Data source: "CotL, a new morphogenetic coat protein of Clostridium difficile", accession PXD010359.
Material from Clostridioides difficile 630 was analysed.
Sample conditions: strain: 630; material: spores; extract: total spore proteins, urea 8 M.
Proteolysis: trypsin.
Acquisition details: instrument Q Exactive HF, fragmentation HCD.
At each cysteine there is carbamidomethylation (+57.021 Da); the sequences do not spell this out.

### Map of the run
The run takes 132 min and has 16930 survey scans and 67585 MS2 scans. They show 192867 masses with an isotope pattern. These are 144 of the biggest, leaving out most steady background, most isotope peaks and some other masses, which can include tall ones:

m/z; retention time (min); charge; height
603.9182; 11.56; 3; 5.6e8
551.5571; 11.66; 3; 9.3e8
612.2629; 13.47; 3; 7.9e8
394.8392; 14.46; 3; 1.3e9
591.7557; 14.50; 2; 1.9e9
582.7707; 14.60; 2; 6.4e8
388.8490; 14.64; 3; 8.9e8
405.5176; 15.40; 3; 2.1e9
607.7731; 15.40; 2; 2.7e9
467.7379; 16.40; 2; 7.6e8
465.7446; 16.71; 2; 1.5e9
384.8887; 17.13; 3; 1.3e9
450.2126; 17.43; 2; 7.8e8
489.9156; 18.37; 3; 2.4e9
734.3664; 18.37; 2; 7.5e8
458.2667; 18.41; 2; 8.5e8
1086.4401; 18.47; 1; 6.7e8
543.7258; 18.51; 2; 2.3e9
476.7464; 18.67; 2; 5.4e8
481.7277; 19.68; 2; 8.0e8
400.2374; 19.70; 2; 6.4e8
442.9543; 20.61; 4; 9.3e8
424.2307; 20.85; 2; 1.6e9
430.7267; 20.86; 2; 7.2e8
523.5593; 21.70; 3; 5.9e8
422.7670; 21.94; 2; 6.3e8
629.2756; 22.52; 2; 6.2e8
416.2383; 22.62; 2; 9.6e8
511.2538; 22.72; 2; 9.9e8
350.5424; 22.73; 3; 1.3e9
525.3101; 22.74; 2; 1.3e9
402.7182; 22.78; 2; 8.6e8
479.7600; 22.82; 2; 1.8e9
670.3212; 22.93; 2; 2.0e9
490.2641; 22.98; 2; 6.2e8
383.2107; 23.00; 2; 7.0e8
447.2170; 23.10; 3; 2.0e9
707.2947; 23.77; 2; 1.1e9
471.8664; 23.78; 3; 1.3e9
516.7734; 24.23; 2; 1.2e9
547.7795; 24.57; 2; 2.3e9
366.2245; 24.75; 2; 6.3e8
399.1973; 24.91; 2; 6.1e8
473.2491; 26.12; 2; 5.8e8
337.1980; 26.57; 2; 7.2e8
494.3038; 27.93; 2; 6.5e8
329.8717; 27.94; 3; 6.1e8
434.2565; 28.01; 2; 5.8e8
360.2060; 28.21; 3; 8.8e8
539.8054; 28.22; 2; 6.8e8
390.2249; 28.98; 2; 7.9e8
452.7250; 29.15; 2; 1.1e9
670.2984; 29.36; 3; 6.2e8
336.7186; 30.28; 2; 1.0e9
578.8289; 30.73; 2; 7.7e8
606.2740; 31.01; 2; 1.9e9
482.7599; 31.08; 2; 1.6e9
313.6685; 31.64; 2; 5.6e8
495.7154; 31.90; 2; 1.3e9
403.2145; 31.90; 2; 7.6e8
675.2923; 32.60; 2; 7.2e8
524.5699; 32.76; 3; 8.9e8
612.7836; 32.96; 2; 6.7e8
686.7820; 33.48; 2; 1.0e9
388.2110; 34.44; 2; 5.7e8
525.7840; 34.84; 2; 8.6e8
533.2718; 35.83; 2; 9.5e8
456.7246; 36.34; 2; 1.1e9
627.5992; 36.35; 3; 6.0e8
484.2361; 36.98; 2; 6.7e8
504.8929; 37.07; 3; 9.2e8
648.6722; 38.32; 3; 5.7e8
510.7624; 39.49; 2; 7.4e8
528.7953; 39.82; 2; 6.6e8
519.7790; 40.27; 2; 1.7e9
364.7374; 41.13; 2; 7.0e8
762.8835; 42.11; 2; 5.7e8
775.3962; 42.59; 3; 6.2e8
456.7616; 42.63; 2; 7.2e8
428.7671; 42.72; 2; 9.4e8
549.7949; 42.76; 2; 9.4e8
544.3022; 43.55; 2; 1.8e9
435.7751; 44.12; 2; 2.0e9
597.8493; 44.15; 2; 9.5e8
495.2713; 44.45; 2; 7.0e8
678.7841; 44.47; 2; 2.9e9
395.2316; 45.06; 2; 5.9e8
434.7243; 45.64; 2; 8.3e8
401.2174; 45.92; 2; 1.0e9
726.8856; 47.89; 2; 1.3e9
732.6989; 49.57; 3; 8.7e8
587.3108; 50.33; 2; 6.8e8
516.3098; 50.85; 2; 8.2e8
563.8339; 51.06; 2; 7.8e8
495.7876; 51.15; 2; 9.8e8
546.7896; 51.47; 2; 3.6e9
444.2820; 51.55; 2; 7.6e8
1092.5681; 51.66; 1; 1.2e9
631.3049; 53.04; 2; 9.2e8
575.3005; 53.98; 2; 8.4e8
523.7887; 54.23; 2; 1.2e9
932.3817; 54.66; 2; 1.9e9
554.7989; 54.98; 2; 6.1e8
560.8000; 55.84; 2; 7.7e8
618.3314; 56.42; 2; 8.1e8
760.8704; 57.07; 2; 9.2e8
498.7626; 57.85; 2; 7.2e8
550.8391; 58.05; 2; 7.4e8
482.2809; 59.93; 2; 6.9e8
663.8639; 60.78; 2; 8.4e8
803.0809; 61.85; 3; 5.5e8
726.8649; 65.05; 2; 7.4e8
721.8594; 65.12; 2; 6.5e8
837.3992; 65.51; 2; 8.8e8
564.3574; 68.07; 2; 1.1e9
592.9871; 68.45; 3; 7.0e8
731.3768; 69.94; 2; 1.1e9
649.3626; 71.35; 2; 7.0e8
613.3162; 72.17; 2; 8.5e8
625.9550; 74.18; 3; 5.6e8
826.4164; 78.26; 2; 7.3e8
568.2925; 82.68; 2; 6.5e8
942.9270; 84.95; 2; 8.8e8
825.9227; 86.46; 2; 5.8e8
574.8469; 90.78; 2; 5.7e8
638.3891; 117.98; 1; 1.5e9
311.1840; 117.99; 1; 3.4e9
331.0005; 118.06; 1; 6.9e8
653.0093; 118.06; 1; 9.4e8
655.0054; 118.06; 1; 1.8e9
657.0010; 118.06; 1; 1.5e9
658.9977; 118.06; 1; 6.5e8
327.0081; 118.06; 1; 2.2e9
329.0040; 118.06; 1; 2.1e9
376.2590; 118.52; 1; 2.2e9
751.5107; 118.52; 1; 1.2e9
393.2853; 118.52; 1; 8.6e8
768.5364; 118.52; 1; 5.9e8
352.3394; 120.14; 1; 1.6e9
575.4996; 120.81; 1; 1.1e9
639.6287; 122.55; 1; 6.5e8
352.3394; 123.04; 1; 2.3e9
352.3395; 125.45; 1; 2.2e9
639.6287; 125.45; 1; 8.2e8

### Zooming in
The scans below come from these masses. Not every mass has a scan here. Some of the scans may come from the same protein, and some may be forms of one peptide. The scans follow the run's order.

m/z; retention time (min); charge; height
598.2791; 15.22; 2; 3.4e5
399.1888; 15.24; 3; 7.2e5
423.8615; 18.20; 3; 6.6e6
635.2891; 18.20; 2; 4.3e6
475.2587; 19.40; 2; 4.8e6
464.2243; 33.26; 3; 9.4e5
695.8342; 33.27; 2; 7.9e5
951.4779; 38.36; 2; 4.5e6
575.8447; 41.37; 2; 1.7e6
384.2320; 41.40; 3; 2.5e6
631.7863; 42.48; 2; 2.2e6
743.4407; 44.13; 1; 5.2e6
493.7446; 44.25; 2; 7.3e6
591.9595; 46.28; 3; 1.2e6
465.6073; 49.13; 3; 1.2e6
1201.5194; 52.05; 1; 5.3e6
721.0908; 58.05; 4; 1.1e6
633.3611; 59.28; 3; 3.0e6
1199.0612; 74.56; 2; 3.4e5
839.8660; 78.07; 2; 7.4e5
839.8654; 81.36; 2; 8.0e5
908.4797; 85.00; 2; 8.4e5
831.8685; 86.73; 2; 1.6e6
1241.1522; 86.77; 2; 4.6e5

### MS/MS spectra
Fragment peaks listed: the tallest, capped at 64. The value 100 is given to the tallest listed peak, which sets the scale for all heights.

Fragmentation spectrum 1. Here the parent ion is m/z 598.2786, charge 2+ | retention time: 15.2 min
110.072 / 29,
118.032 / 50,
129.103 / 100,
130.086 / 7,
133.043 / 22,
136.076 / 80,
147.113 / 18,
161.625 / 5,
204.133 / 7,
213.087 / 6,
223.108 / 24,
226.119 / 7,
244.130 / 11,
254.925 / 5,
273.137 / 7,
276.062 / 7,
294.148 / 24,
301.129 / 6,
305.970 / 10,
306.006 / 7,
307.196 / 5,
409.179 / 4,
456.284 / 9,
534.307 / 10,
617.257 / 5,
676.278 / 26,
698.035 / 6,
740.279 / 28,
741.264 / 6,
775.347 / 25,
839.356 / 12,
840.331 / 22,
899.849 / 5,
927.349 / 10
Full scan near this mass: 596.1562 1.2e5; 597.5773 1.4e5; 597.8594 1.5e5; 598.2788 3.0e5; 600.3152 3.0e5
Peak labels:
| m/z | ion |
|---|---|
| 129.103 | y1-H2O |
| 740.279 | y6 |
| 676.278 | y6-CH4SO |
| 775.347 | y7-CH4SO |
| 294.148 | y2 |
| 147.113 | y1 |
| 839.356 | y7 |
| 456.284 | b4 |
| 130.086 | y1-NH3 |
| 409.179 | y3 |
Interpretation: LDKVSDEDM[+15.9949]K, probability 99%
From: Lipoprotein (CD630_14860, Q18C05)

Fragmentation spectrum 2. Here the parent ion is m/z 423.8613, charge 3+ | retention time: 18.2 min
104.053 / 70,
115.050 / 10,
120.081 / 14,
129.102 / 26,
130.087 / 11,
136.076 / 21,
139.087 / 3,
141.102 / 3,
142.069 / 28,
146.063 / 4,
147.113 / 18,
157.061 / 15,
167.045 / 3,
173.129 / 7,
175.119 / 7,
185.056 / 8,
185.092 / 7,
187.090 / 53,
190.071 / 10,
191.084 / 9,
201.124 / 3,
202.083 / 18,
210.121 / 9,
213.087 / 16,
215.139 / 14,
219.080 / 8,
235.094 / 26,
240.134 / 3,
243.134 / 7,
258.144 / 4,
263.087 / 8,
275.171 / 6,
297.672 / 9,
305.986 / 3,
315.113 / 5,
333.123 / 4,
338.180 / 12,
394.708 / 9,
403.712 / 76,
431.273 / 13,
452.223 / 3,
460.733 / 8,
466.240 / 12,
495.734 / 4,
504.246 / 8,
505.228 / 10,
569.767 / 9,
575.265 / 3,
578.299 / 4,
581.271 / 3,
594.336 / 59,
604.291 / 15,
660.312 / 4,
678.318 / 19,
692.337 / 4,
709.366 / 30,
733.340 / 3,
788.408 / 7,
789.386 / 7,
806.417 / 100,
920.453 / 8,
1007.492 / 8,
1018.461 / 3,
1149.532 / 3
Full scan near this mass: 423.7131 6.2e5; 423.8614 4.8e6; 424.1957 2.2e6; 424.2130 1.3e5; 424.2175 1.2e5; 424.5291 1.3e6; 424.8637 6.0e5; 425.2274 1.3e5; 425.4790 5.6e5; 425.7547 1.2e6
Peak labels:
| m/z | ion |
|---|---|
| 806.417 | y6 |
| 403.712 | y6++ |
| 104.053 | imm(M) |
| 594.336 | y4 |
| 709.366 | y5 |
| 235.094 | a2 |
| 129.102 | y1-H2O |
| 136.076 | imm(Y) |
| 147.113 | y1 |
| 202.083 | SN internal |
| 213.087 | PD internal |
| 431.273 | y3 |
| 130.087 | y1-NH3 |
| 569.767 | y9++ |
| 394.708 | y6-H2O++ |
| 191.084 | MS-CO internal |
| 297.672 | y4++ |
| 504.246 | y8++ |
| 219.080 | MS internal |
| 1007.492 | y8 |
| 920.453 | y7 |
| 460.733 | y7++ |
| 263.087 | b2 |
| 789.386 | y6-NH3 |
| 788.408 | y6-H2O |
| 185.092 | PD-CO internal |
| 315.113 | MSN-H2O internal |
| 660.312 | PDYQR internal |
| 333.123 | MSN internal |
| 495.734 | y8-NH3++ |
| 692.337 | y5-NH3 |
| 452.223 | y7-NH3++ |
Interpretation: MMSNPDYQRK, probability 95%
From: N-acetylmuramoyl-L-alanine amidase (CD630_07840, Q189Y1)

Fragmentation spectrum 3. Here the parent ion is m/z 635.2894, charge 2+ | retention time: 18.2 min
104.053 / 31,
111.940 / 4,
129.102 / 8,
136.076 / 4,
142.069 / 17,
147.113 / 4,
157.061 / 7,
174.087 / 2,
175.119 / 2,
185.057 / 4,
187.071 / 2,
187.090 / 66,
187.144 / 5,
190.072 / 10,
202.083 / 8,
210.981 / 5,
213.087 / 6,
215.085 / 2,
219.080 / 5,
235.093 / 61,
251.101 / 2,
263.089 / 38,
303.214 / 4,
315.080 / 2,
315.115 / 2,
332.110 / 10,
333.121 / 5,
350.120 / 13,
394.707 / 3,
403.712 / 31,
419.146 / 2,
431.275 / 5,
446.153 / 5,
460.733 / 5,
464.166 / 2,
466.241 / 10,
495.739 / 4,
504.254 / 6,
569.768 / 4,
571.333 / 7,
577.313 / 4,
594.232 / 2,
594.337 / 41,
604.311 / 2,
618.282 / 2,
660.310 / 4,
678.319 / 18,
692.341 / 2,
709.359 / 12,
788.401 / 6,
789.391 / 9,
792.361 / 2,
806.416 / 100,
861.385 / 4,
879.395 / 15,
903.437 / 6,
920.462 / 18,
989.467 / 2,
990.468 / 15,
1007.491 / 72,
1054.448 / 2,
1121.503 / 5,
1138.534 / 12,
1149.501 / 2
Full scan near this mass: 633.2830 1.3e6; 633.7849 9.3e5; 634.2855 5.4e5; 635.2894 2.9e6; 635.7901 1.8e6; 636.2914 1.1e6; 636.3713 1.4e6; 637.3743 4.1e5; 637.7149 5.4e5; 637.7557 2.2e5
Same neutral mass as scan 2, at another charge and at about the same time. The peaks in common include that scan's y5, y6, y6++, y7, y7++, y8, y8++ and y9++.
Peak labels:
| m/z | ion |
|---|---|
| 806.416 | y6 |
| 1007.491 | y8 |
| 235.093 | a2 |
| 594.337 | y4 |
| 263.089 | b2 |
| 104.053 | imm(M) |
| 403.712 | y6++ |
| 920.462 | y7 |
| 990.468 | y8-NH3 |
| 350.120 | b3 |
| 709.359 | y5 |
| 1138.534 | y9 |
| 332.110 | b3-H2O |
| 789.391 | y6-NH3 |
| 202.083 | SN internal |
| 129.102 | y1-H2O |
| 504.254 | y8++ |
| 213.087 | PD internal |
| 903.437 | y7-NH3 |
| 788.401 | y6-H2O |
| 460.733 | y7++ |
| 431.275 | y3 |
| 1121.503 | y9-NH3 |
| 219.080 | MS internal |
| 446.153 | b4-H2O |
| 333.121 | MSN internal |
| 495.739 | y8-NH3++ |
| 136.076 | imm(Y) |
| 660.310 | PDYQR internal |
| 569.768 | y9++ |
| 303.214 | y2 |
| 147.113 | y1 |
| 577.313 | y4-NH3 |
| 394.707 | y6-H2O++ |
| 464.166 | b4 |
| 174.087 | SN-CO internal |
| 692.341 | y5-NH3 |
Interpretation: MMSNPDYQRK, probability 99%
From: N-acetylmuramoyl-L-alanine amidase (CD630_07840, Q189Y1)

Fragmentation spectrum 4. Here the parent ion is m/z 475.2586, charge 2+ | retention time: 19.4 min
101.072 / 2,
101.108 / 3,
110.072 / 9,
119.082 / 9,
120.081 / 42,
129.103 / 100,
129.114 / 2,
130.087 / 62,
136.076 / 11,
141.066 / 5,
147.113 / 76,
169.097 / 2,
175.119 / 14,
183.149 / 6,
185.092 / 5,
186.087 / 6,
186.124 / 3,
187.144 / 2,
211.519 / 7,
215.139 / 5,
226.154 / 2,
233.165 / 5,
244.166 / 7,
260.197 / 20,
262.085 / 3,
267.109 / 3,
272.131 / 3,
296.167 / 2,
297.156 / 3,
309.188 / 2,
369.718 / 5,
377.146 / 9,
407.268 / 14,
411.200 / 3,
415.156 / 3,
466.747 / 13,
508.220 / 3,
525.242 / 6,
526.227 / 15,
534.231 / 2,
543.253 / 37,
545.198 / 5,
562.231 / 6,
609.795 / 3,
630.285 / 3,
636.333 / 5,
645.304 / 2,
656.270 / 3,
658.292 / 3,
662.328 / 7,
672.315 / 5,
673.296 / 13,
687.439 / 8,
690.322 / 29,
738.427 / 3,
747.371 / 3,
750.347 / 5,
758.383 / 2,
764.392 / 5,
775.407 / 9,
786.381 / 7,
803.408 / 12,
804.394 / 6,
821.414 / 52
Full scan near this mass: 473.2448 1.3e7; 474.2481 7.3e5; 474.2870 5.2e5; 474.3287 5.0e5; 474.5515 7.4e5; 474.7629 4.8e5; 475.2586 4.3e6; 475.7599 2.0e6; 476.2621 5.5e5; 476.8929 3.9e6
Peak labels:
| m/z | ion |
|---|---|
| 129.103 | y1-H2O |
| 147.113 | y1 |
| 130.087 | y1-NH3 |
| 821.414 | y7 |
| 120.081 | imm(F) |
| 543.253 | b5 |
| 690.322 | b6 |
| 260.197 | y2 |
| 526.227 | b5-NH3 |
| 407.268 | y3 |
| 673.296 | b6-NH3 |
| 466.747 | p-NH3++ |
| 803.408 | b7 |
| 775.407 | a7 |
| 377.146 | NDF internal |
| 786.381 | b7-NH3 |
| 662.328 | a6 |
| 804.394 | y7-NH3 |
| 186.087 | GQ internal |
| 525.242 | b5-H2O |
| 764.392 | y6 |
| 636.333 | y5 |
| 672.315 | b6-H2O |
| 101.108 | a1 |
| 272.131 | b5++ |
| 415.156 | GQND internal |
| 297.156 | b3-NH3 |
| 186.124 | b2 |
| 747.371 | y6-NH3 |
| 411.200 | b4-NH3 |
| 296.167 | b3-H2O |
| 169.097 | b2-NH3 |
| 101.072 | imm(Q) |
Interpretation: KGQNDFIK, probability 99%
From: Lipoprotein (CD630_14860, Q18C05)

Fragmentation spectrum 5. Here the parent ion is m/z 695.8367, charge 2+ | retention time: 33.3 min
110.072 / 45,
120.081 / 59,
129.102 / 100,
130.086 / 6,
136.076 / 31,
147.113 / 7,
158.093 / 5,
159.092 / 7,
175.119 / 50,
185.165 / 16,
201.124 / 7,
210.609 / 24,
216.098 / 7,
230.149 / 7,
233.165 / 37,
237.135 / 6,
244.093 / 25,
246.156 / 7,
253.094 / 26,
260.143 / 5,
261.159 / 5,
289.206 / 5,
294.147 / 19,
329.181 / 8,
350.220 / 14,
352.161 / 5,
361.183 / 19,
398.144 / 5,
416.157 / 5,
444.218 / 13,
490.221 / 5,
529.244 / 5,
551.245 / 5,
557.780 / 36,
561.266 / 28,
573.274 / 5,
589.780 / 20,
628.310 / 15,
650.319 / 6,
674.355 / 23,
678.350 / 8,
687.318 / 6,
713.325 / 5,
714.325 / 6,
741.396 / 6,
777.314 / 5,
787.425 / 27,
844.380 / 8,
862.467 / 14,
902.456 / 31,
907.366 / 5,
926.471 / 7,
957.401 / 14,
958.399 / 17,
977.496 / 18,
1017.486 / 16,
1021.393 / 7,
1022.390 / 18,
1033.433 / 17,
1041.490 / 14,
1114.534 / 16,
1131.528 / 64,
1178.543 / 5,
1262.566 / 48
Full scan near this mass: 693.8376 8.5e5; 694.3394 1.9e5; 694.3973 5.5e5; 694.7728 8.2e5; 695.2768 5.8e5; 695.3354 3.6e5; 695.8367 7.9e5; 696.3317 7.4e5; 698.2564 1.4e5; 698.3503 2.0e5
Peak labels:
| m/z | ion |
|---|---|
| 1131.528 | y10 |
| 175.119 | y1 |
| 1262.566 | y11 |
| 902.456 | y8 |
| 561.266 | y5 |
| 787.425 | y7 |
| 674.355 | y6 |
| 361.183 | y3 |
| 1017.486 | y9 |
| 687.318 | p-NH3++ |
| 490.221 | y4 |
| 260.143 | b2 |
| 158.093 | y1-NH3 |
Interpretation: KMNDDLIAEGER, probability 99%
From: Lipoprotein (CD630_14860, Q18C05)

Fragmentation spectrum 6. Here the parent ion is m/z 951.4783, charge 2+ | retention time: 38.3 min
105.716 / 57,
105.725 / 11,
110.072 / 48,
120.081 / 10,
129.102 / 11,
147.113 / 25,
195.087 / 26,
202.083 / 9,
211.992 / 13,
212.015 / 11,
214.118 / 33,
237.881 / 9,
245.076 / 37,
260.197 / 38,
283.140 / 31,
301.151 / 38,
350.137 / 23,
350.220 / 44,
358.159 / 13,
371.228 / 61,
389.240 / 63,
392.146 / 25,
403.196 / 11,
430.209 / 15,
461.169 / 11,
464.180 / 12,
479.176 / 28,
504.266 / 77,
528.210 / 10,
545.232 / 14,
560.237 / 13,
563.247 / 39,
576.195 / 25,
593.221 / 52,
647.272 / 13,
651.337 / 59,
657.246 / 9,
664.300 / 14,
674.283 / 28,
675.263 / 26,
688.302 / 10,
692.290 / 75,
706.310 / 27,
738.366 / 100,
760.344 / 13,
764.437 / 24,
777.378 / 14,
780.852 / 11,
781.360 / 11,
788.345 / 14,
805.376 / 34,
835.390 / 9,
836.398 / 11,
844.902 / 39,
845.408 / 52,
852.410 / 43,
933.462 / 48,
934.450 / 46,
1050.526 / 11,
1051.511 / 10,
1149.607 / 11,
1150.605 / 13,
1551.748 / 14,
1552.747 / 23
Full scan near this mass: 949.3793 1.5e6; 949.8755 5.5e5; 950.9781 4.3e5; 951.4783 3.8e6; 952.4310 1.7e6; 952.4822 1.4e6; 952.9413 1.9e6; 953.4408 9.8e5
Peak labels:
| m/z | ion |
|---|---|
| 845.408 | y16++ M+1 |
| 110.072 | imm(H) |
| 350.220 | b3 |
| 844.902 | y16++ |
| 147.113 | y1 |
| 764.437 | y7 |
| 1552.747 | y15 M+1 |
| 1551.748 | y15 |
| 1150.605 | y11 M+1 |
| 1149.607 | y11 |
| 836.398 | y16-NH3++ |
| 129.102 | y1-H2O |
| 1050.526 | y10 |
| 120.081 | imm(F) |
Interpretation: LVHGTEDVGNDIGSGFRK as its M+1 isotope, probability 85%; alternatively another sequence or form, probability 15%
From: Lipoprotein (CD630_14860, Q18C05)

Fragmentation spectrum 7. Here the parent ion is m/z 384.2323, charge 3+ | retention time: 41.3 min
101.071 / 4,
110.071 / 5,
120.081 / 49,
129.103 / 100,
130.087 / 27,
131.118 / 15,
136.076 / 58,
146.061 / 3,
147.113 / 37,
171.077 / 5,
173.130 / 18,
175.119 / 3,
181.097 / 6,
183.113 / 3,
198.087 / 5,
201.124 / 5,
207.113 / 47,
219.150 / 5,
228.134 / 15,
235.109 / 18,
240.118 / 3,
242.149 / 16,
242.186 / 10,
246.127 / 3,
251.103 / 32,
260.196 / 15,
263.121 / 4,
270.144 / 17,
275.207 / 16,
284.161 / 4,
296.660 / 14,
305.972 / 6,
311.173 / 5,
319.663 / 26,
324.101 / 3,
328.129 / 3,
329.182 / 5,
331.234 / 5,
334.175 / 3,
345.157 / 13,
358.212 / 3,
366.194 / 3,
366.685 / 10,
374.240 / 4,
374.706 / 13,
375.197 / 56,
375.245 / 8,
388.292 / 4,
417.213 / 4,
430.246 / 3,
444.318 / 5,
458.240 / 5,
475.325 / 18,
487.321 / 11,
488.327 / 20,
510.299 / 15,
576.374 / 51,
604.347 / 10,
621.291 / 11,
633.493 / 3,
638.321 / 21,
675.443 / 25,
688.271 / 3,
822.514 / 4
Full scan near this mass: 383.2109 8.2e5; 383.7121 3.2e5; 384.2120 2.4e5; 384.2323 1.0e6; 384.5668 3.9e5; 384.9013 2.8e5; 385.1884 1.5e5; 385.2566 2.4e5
Peak labels:
| m/z | ion |
|---|---|
| 129.103 | y1-H2O |
| 576.374 | y5 |
| 120.081 | imm(F) |
| 147.113 | y1 |
| 130.087 | y1-NH3 |
| 675.443 | y6 |
| 475.325 | y4 |
| 242.149 | b2 |
| 275.207 | y2 |
| 510.299 | y9-H2O++ |
| 458.240 | b4-H2O |
| 329.182 | b3 |
| 311.173 | b3-H2O |
| 388.292 | y3 |
| 822.514 | y7 |
| 101.071 | imm(Q) |
| 334.175 | SFV internal |
Interpretation: IQSFVTSLKK, probability 99%
From: Lipoprotein (CD630_14860, Q18C05)

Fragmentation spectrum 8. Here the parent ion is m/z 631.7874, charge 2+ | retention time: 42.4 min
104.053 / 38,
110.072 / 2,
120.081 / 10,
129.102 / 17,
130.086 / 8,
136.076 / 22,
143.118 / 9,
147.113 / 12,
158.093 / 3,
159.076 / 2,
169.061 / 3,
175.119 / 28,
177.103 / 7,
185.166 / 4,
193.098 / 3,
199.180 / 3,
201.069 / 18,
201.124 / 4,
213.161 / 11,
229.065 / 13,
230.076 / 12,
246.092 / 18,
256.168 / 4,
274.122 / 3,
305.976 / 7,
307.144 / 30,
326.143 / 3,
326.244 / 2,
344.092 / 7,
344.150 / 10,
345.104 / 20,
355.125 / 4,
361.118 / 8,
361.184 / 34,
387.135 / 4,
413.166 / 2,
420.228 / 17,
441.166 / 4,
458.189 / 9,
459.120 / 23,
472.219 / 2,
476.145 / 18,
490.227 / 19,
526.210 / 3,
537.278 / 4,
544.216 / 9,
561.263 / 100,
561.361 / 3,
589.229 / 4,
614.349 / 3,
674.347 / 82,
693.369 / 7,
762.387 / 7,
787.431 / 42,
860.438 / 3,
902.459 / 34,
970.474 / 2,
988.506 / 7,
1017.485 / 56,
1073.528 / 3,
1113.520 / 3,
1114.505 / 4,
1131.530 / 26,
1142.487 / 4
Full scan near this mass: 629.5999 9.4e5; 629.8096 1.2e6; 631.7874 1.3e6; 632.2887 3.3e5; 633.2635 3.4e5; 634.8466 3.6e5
Relative to scan 5, the neutral mass is about 128.10 Da lighter. Shared peaks include that scan's y3, y4, y5, y6, y7, y8, y9 and y10.
Peak labels:
| m/z | ion |
|---|---|
| 561.263 | y5 |
| 674.347 | y6 |
| 1017.485 | y9 |
| 787.431 | y7 |
| 104.053 | imm(M) |
| 902.459 | y8 |
| 361.184 | y3 |
| 175.119 | y1 |
| 1131.530 | y10 |
| 459.120 | b4-NH3 |
| 345.104 | NDD internal |
| 490.227 | y4 |
| 476.145 | b4 |
| 246.092 | b2 |
| 229.065 | b2-NH3 |
| 230.076 | ND internal |
| 458.189 | NDDL internal |
| 361.118 | b3 |
| 344.092 | b3-NH3 |
| 1114.505 | y10-NH3 |
| 589.229 | b5 |
| 158.093 | y1-NH3 |
| 1113.520 | y10-H2O |
| 472.219 | y4-H2O |
Interpretation: MNDDLIAEGER, probability 99%
From: Lipoprotein (CD630_14860, Q18C05)

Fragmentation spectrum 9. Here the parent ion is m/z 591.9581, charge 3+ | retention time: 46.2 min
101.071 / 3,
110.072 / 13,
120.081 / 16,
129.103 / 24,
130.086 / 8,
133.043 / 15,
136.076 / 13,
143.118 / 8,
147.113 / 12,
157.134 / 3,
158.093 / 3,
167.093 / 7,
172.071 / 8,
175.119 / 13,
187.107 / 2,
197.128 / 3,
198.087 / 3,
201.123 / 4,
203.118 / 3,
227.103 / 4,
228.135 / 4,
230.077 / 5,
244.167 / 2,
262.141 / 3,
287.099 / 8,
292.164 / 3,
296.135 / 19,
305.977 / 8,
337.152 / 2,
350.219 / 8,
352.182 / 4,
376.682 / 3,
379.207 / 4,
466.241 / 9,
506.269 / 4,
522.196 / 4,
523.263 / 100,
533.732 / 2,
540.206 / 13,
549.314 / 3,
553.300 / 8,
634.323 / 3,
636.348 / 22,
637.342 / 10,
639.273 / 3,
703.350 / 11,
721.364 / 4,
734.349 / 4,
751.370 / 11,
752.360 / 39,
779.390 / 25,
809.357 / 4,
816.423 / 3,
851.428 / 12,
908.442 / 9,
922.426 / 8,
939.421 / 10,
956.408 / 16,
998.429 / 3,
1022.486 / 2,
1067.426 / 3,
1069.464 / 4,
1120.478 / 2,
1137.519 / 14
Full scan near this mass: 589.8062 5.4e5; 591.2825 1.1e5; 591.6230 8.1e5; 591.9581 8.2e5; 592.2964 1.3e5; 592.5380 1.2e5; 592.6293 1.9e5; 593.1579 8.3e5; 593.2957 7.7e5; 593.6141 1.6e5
Peak labels:
| m/z | ion |
|---|---|
| 523.263 | y5 |
| 752.360 | b7 |
| 636.348 | y6 |
| 296.135 | HGT internal |
| 120.081 | imm(F) |
| 1137.519 | b11 |
| 110.072 | imm(H) |
| 175.119 | y1 |
| 851.428 | b8 |
| 751.370 | y7 |
| 466.241 | y4 |
| 908.442 | b9 |
| 287.099 | GND internal |
| 350.219 | b3 |
| 172.071 | GN internal |
| 230.077 | ND internal |
| 379.207 | y3 |
| 734.349 | b7-H2O |
| 158.093 | y1-NH3 |
| 376.682 | b7++ |
| 1022.486 | b10 |
| 1120.478 | b11-NH3 |
Interpretation: LVHGTEDVGNDIGSGFR as its M+1 isotope, probability 99%
From: Lipoprotein (CD630_14860, Q18C05)

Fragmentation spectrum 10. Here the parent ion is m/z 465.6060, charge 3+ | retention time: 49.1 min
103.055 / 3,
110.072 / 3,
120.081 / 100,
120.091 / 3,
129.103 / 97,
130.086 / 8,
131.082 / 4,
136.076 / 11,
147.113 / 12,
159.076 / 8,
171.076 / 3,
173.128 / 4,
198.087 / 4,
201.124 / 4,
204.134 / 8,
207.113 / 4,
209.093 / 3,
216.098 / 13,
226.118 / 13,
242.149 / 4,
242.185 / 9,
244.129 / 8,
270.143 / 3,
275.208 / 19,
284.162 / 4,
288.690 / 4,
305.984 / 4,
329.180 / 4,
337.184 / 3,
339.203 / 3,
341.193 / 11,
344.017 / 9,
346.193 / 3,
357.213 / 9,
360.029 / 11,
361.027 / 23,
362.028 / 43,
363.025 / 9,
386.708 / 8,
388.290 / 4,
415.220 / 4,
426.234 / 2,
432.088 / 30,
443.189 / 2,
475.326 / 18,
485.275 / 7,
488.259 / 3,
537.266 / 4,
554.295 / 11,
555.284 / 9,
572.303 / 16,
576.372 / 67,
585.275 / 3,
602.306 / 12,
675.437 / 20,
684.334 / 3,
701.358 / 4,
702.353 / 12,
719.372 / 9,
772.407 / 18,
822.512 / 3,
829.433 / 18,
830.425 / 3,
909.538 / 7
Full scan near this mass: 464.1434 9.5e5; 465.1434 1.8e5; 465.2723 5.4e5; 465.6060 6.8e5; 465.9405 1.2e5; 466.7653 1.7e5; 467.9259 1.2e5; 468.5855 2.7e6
Peak labels:
| m/z | ion |
|---|---|
| 120.081 | imm(F) |
| 129.103 | y1-H2O |
| 576.372 | y5 |
| 675.437 | y6 |
| 275.208 | y2 |
| 475.326 | y4 |
| 572.303 | b5 |
| 216.098 | QS internal |
| 226.118 | b2-H2O |
| 702.353 | b6-NH3 |
| 147.113 | y1 |
| 554.295 | b5-H2O |
| 242.185 | KI internal |
| 357.213 | b3 |
| 719.372 | b6 |
| 555.284 | b5-NH3 |
| 130.086 | y1-NH3 |
| 244.129 | b2 |
| 485.275 | b4 |
| 909.538 | y8 |
| 288.690 | y5++ |
| 388.290 | y3 |
| 701.358 | b6-H2O |
| 173.128 | VT-CO internal |
| 242.149 | IQ internal |
| 201.124 | VT internal |
| 329.180 | IQS internal |
| 198.087 | QS-H2O internal |
| 822.512 | y7 |
| 339.203 | b3-H2O |
Interpretation: DKIQSFVTSLKK as its M+1 isotope, probability 99%
From: Lipoprotein (CD630_14860, Q18C05)

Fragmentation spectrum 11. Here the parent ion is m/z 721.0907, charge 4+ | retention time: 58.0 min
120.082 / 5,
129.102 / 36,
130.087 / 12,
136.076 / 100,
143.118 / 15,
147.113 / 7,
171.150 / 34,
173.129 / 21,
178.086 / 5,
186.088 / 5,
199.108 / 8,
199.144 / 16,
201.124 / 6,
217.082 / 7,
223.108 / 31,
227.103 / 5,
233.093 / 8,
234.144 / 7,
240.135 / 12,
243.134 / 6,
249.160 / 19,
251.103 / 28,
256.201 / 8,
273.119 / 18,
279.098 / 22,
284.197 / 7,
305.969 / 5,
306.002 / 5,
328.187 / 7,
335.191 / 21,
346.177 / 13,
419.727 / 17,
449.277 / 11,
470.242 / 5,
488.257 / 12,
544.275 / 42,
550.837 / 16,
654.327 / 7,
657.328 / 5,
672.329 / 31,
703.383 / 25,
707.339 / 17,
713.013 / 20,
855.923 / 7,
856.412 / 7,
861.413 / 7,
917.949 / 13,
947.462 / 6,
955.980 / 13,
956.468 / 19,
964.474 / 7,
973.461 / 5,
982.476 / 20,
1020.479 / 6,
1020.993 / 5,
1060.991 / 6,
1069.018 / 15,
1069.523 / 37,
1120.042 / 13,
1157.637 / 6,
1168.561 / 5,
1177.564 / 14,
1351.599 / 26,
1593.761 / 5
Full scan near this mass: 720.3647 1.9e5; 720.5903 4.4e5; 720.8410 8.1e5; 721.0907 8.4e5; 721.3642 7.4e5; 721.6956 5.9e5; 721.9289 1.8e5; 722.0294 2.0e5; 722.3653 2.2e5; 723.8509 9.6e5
Peak labels:
| m/z | ion |
|---|---|
| 136.076 | imm(Y) |
| 544.275 | y5 |
| 1069.523 | y18++ M+1 |
| 129.102 | y1-H2O |
| 223.108 | a2 |
| 251.103 | b2 |
| 713.013 | y18+++ |
| 707.339 | y6 |
| 1069.018 | y18++ |
| 346.177 | b3-H2O |
| 955.980 | y16++ |
| 130.087 | y1-NH3 |
| 233.093 | b2-H2O |
| 147.113 | y1 |
| 964.474 | y8 |
| 855.923 | y14++ |
| 1020.479 | y17++ |
| 947.462 | y8-NH3 |
| 120.082 | imm(F) |
| 1168.561 | b19++ |
Interpretation: YSIYDTPESINNQFKDKEYPGNEK as its M+2 isotope, probability 75%; alternatively YSIYDTPESINN[+0.9840]QFKDKEYPGNEK as its M+1 isotope, probability 5%; alternatively YSIYDTPESIN[+0.9840]NQFKDKEYPGNEK as its M+1 isotope, probability 5%; alternatively another sequence or form, probability 15%
From: Lipoprotein (CD630_14860, Q18C05)

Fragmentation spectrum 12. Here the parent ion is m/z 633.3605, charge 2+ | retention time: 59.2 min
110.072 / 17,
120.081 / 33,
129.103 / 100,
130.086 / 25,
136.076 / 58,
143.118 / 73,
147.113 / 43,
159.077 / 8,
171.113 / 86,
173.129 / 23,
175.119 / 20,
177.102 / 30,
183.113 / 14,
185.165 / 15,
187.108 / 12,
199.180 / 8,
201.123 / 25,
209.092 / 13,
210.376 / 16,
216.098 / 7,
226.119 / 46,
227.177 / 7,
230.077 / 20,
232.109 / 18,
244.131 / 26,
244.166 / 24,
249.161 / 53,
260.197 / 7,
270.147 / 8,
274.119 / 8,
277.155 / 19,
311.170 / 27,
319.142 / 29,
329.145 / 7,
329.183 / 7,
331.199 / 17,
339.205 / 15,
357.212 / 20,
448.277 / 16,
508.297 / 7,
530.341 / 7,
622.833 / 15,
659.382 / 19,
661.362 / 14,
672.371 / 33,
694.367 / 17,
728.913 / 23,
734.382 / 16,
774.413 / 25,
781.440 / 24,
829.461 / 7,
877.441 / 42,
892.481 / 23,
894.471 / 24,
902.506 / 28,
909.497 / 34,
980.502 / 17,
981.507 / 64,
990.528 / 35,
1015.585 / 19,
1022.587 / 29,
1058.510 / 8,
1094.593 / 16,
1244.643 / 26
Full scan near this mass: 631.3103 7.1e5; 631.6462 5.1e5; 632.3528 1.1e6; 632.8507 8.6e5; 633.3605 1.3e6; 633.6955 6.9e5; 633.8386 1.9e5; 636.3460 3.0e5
Peak labels:
| m/z | ion |
|---|---|
| 129.103 | y1-H2O |
| 226.119 | b2-H2O |
| 147.113 | y1 |
| 909.497 | y8 |
| 120.081 | imm(F) |
| 1022.587 | y9 |
| 244.131 | b2 |
| 130.086 | y1-NH3 |
| 781.440 | y7 |
| 892.481 | y8-NH3 |
| 357.212 | b3 |
| 448.277 | y4 |
| 339.205 | b3-H2O |
| 260.197 | y2 |
Interpretation: DKIQSFVTSLK, probability 99%
From: Lipoprotein (CD630_14860, Q18C05)
Further peaks fit a co-eluting peptide: LGASIIVNDIKDENKLR, 3+, precursor 633.36. Ions: b2 171.113, y1 175.119, b4 329.183, y4 530.341, y5 659.382, y6 774.413, y7 902.506, y8 1015.585

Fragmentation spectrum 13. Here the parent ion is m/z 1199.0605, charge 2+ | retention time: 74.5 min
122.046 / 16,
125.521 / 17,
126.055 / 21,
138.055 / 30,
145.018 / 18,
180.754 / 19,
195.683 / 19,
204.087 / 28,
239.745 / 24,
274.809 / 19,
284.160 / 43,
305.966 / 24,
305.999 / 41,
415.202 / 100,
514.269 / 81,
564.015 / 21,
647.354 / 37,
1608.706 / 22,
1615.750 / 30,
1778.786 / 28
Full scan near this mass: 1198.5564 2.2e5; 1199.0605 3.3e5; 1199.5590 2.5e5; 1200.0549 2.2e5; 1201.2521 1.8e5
Peak labels: -
Interpretation: no reliable match

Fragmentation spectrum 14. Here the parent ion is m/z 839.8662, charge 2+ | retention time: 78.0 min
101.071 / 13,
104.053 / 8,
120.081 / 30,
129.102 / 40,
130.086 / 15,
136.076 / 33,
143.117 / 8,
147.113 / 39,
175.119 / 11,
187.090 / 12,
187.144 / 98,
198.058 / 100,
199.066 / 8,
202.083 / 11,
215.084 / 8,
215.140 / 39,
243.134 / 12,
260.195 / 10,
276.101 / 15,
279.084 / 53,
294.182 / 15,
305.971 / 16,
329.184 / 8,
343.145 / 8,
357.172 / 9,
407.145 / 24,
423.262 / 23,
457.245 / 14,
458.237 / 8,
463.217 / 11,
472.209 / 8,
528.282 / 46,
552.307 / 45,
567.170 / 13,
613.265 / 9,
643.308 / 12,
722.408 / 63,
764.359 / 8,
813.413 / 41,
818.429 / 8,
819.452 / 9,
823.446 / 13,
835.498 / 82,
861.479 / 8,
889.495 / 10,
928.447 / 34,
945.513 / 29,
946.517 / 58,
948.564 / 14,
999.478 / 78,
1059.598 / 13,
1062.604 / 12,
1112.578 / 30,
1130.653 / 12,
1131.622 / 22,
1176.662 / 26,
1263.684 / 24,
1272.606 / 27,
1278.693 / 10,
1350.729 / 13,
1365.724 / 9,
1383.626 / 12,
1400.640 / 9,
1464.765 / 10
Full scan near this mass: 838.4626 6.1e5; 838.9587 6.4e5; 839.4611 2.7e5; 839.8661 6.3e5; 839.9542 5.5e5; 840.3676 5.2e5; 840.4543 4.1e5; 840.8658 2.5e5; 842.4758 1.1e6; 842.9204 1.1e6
Peak labels:
| m/z | ion |
|---|---|
| 999.478 | y9 |
| 279.084 | b2 |
| 528.282 | y4 |
| 813.413 | y7 |
| 129.102 | y1-H2O |
| 147.113 | y1 |
| 928.447 | y8 |
| 136.076 | imm(Y) |
| 120.081 | imm(F) |
| 1272.606 | y11 |
| 407.145 | b3 |
| 294.182 | y2 |
| 130.086 | y1-NH3 |
| 457.245 | y3 |
| 101.071 | imm(Q) |
| 567.170 | b4 |
| 643.308 | y5 |
| 1383.626 | y12-NH3 |
| 463.217 | LDAY internal |
| 1400.640 | y12 |
| 104.053 | imm(M) |
| 343.145 | b3-CH4SO |
| 215.084 | b2-CH4SO |
Interpretation: MM[+15.9949]QCIADGLDAYFK, probability 50%; alternatively M[+15.9949]MQCIADGLDAYFK, probability 50%
From: N-acetylmuramoyl-L-alanine amidase (CD630_07840, Q189Y1)

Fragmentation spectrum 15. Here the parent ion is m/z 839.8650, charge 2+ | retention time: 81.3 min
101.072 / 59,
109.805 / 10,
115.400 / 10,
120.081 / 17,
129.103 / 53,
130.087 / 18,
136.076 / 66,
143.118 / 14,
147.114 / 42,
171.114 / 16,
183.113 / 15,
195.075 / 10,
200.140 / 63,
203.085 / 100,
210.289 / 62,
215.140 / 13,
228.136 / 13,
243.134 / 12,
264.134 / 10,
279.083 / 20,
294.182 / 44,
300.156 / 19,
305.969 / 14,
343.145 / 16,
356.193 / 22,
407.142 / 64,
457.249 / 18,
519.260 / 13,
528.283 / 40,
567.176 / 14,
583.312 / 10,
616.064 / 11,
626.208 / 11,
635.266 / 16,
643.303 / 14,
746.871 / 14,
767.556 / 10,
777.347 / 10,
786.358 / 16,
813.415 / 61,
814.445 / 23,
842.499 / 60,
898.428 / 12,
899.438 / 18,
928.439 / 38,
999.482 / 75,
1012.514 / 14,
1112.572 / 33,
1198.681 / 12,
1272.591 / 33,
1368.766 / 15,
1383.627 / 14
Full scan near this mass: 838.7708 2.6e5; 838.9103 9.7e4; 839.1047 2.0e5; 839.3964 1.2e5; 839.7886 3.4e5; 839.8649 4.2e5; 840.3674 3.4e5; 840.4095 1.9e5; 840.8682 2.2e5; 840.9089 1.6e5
Peak labels:
| m/z | ion |
|---|---|
| 999.482 | y9 |
| 136.076 | imm(Y) |
| 407.142 | b3 |
| 813.415 | y7 |
| 101.072 | imm(Q) |
| 129.103 | y1-H2O |
| 294.182 | y2 |
| 147.114 | y1 |
| 528.283 | y4 |
| 928.439 | y8 |
| 1272.591 | y11 |
| 1112.572 | y10 |
| 279.083 | b2 |
| 300.156 | IAD internal |
| 130.087 | y1-NH3 |
| 457.249 | y3 |
| 120.081 | imm(F) |
| 343.145 | b3-CH4SO |
| 171.114 | GL internal |
| 1383.627 | y12-NH3 |
| 643.303 | y5 |
| 143.118 | GL-CO internal |
| 567.176 | b4 |
Interpretation: M[+15.9949]MQCIADGLDAYFK, probability 65%; alternatively MM[+15.9949]QCIADGLDAYFK, probability 35%
From: N-acetylmuramoyl-L-alanine amidase (CD630_07840, Q189Y1)

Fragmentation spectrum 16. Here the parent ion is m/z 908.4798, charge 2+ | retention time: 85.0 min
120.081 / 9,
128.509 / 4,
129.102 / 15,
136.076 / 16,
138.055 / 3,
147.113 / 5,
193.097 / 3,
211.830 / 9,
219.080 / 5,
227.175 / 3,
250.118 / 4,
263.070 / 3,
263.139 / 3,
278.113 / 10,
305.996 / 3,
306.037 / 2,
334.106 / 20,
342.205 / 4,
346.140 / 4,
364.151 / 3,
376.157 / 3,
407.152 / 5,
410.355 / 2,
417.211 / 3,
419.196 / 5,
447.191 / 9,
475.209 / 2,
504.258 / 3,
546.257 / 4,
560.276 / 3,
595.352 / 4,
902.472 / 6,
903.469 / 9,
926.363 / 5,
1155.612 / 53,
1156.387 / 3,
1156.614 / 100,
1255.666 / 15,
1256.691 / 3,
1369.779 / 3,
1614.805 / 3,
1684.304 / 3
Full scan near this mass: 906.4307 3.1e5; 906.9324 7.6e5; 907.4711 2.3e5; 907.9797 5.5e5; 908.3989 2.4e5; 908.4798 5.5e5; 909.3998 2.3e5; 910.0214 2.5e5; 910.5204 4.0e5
Peak labels: -
Interpretation: unknown

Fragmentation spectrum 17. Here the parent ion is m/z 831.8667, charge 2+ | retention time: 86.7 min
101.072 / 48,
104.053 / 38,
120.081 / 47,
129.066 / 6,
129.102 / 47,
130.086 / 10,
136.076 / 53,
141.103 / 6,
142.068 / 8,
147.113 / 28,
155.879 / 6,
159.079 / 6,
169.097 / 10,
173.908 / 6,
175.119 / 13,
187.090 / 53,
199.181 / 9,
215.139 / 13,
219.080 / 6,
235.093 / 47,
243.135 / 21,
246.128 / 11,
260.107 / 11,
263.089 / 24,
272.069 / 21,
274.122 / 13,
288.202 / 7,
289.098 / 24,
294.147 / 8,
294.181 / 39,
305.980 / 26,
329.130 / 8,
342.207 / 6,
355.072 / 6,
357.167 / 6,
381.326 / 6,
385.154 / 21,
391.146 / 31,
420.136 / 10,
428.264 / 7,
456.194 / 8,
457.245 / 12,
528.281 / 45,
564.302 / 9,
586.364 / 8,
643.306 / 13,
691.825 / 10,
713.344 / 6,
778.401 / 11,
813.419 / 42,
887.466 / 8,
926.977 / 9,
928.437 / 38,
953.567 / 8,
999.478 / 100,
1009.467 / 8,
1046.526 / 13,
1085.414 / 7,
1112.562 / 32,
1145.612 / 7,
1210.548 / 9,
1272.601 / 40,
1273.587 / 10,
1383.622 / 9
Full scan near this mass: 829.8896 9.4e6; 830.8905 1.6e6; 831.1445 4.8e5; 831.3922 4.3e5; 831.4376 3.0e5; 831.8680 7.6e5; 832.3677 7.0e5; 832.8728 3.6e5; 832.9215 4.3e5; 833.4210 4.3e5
Peak labels:
| m/z | ion |
|---|---|
| 999.478 | y9 |
| 136.076 | imm(Y) |
| 101.072 | imm(Q) |
| 235.093 | a2 |
| 120.081 | imm(F) |
| 129.102 | y1-H2O |
| 528.281 | y4 |
| 813.419 | y7 |
| 1272.601 | y11 |
| 294.181 | y2 |
| 928.437 | y8 |
| 104.053 | imm(M) |
| 1112.562 | y10 |
| 391.146 | b3 |
| 147.113 | y1 |
| 289.098 | QC internal |
| 263.089 | b2 |
| 274.122 | CI internal |
| 643.306 | y5 |
| 457.245 | y3 |
| 260.107 | MQ internal |
| 246.128 | CI-CO internal |
| 420.136 | MQC internal |
| 691.825 | y12-H2O++ |
| 130.086 | y1-NH3 |
| 1383.622 | y12-NH3 |
Interpretation: MMQCIADGLDAYFK, probability 99%
From: N-acetylmuramoyl-L-alanine amidase (CD630_07840, Q189Y1)

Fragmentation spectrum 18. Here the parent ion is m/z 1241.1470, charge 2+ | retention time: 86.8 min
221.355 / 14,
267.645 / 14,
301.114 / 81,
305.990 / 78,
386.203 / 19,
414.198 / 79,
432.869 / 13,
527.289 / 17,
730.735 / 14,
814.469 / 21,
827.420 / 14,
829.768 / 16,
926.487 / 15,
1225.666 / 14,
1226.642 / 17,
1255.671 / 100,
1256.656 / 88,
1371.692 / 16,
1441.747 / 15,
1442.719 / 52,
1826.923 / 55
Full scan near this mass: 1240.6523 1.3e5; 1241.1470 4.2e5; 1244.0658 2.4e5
Peak labels:
| m/z | ion |
|---|---|
| 1255.671 | y13 |
| 301.114 | b3 |
| 414.198 | b4 |
| 814.469 | y8 |
| 386.203 | a4 |
| 527.289 | b5 |
| 926.487 | b9 |
| 1441.747 | y15 |
| 1225.666 | b12 |
| 827.420 | b8 |
Interpretation: GDQIIKGDVIADGPATDLGEVALGR as its M+1 isotope, probability 90%
From: DNA-directed RNA polymerase subunit beta (rpoB, Q18CF1)

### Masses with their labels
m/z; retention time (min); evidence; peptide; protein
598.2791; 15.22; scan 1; LDKVSDEDM[+15.9949]K; Lipoprotein (Q18C05)
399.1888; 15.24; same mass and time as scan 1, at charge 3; LDKVSDEDM[+15.9949]K; Lipoprotein (Q18C05)
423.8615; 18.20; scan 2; MMSNPDYQRK; N-acetylmuramoyl-L-alanine amidase (Q189Y1)
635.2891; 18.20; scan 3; MMSNPDYQRK; N-acetylmuramoyl-L-alanine amidase (Q189Y1)
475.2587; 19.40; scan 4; KGQNDFIK; Lipoprotein (Q18C05)
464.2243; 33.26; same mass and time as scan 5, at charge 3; KMNDDLIAEGER; Lipoprotein (Q18C05)
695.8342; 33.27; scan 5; KMNDDLIAEGER; Lipoprotein (Q18C05)
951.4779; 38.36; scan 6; LVHGTEDVGNDIGSGFRK as its M+1 isotope; Lipoprotein (Q18C05)
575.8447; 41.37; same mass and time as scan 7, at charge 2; IQSFVTSLKK; Lipoprotein (Q18C05)
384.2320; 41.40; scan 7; IQSFVTSLKK; Lipoprotein (Q18C05)
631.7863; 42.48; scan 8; MNDDLIAEGER; Lipoprotein (Q18C05)
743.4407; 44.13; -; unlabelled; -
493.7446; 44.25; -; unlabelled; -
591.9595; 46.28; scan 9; LVHGTEDVGNDIGSGFR as its M+1 isotope; Lipoprotein (Q18C05)
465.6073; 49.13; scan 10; DKIQSFVTSLKK as its M+1 isotope; Lipoprotein (Q18C05)
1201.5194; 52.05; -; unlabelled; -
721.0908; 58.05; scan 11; YSIYDTPESINNQFKDKEYPGNEK as its M+2 isotope (uncertain); Lipoprotein (Q18C05)
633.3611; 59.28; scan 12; DKIQSFVTSLK; Lipoprotein (Q18C05)
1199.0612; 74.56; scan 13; unlabelled; -
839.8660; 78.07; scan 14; MM[+15.9949]QCIADGLDAYFK (site uncertain); N-acetylmuramoyl-L-alanine amidase (Q189Y1)
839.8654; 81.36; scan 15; M[+15.9949]MQCIADGLDAYFK (site uncertain); N-acetylmuramoyl-L-alanine amidase (Q189Y1)
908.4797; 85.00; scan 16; unlabelled; -
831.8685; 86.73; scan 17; MMQCIADGLDAYFK; N-acetylmuramoyl-L-alanine amidase (Q189Y1)
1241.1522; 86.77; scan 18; GDQIIKGDVIADGPATDLGEVALGR as its M+1 isotope; rpoB

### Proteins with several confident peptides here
- Scans 1, 4, 5, 6, 7, 8, 9, 10, 11 and 12: 10 peptides of Lipoprotein (CD630_14860, Q18C05). These scans cover residues 65-88, 102-113, 124-135 and 147-182 of its 199 residues.
- Scans 2, 3, 14, 15 and 17: 2 peptides of N-acetylmuramoyl-L-alanine amidase (CD630_07840, Q189Y1). These scans cover residues 271-294 of its 294 residues.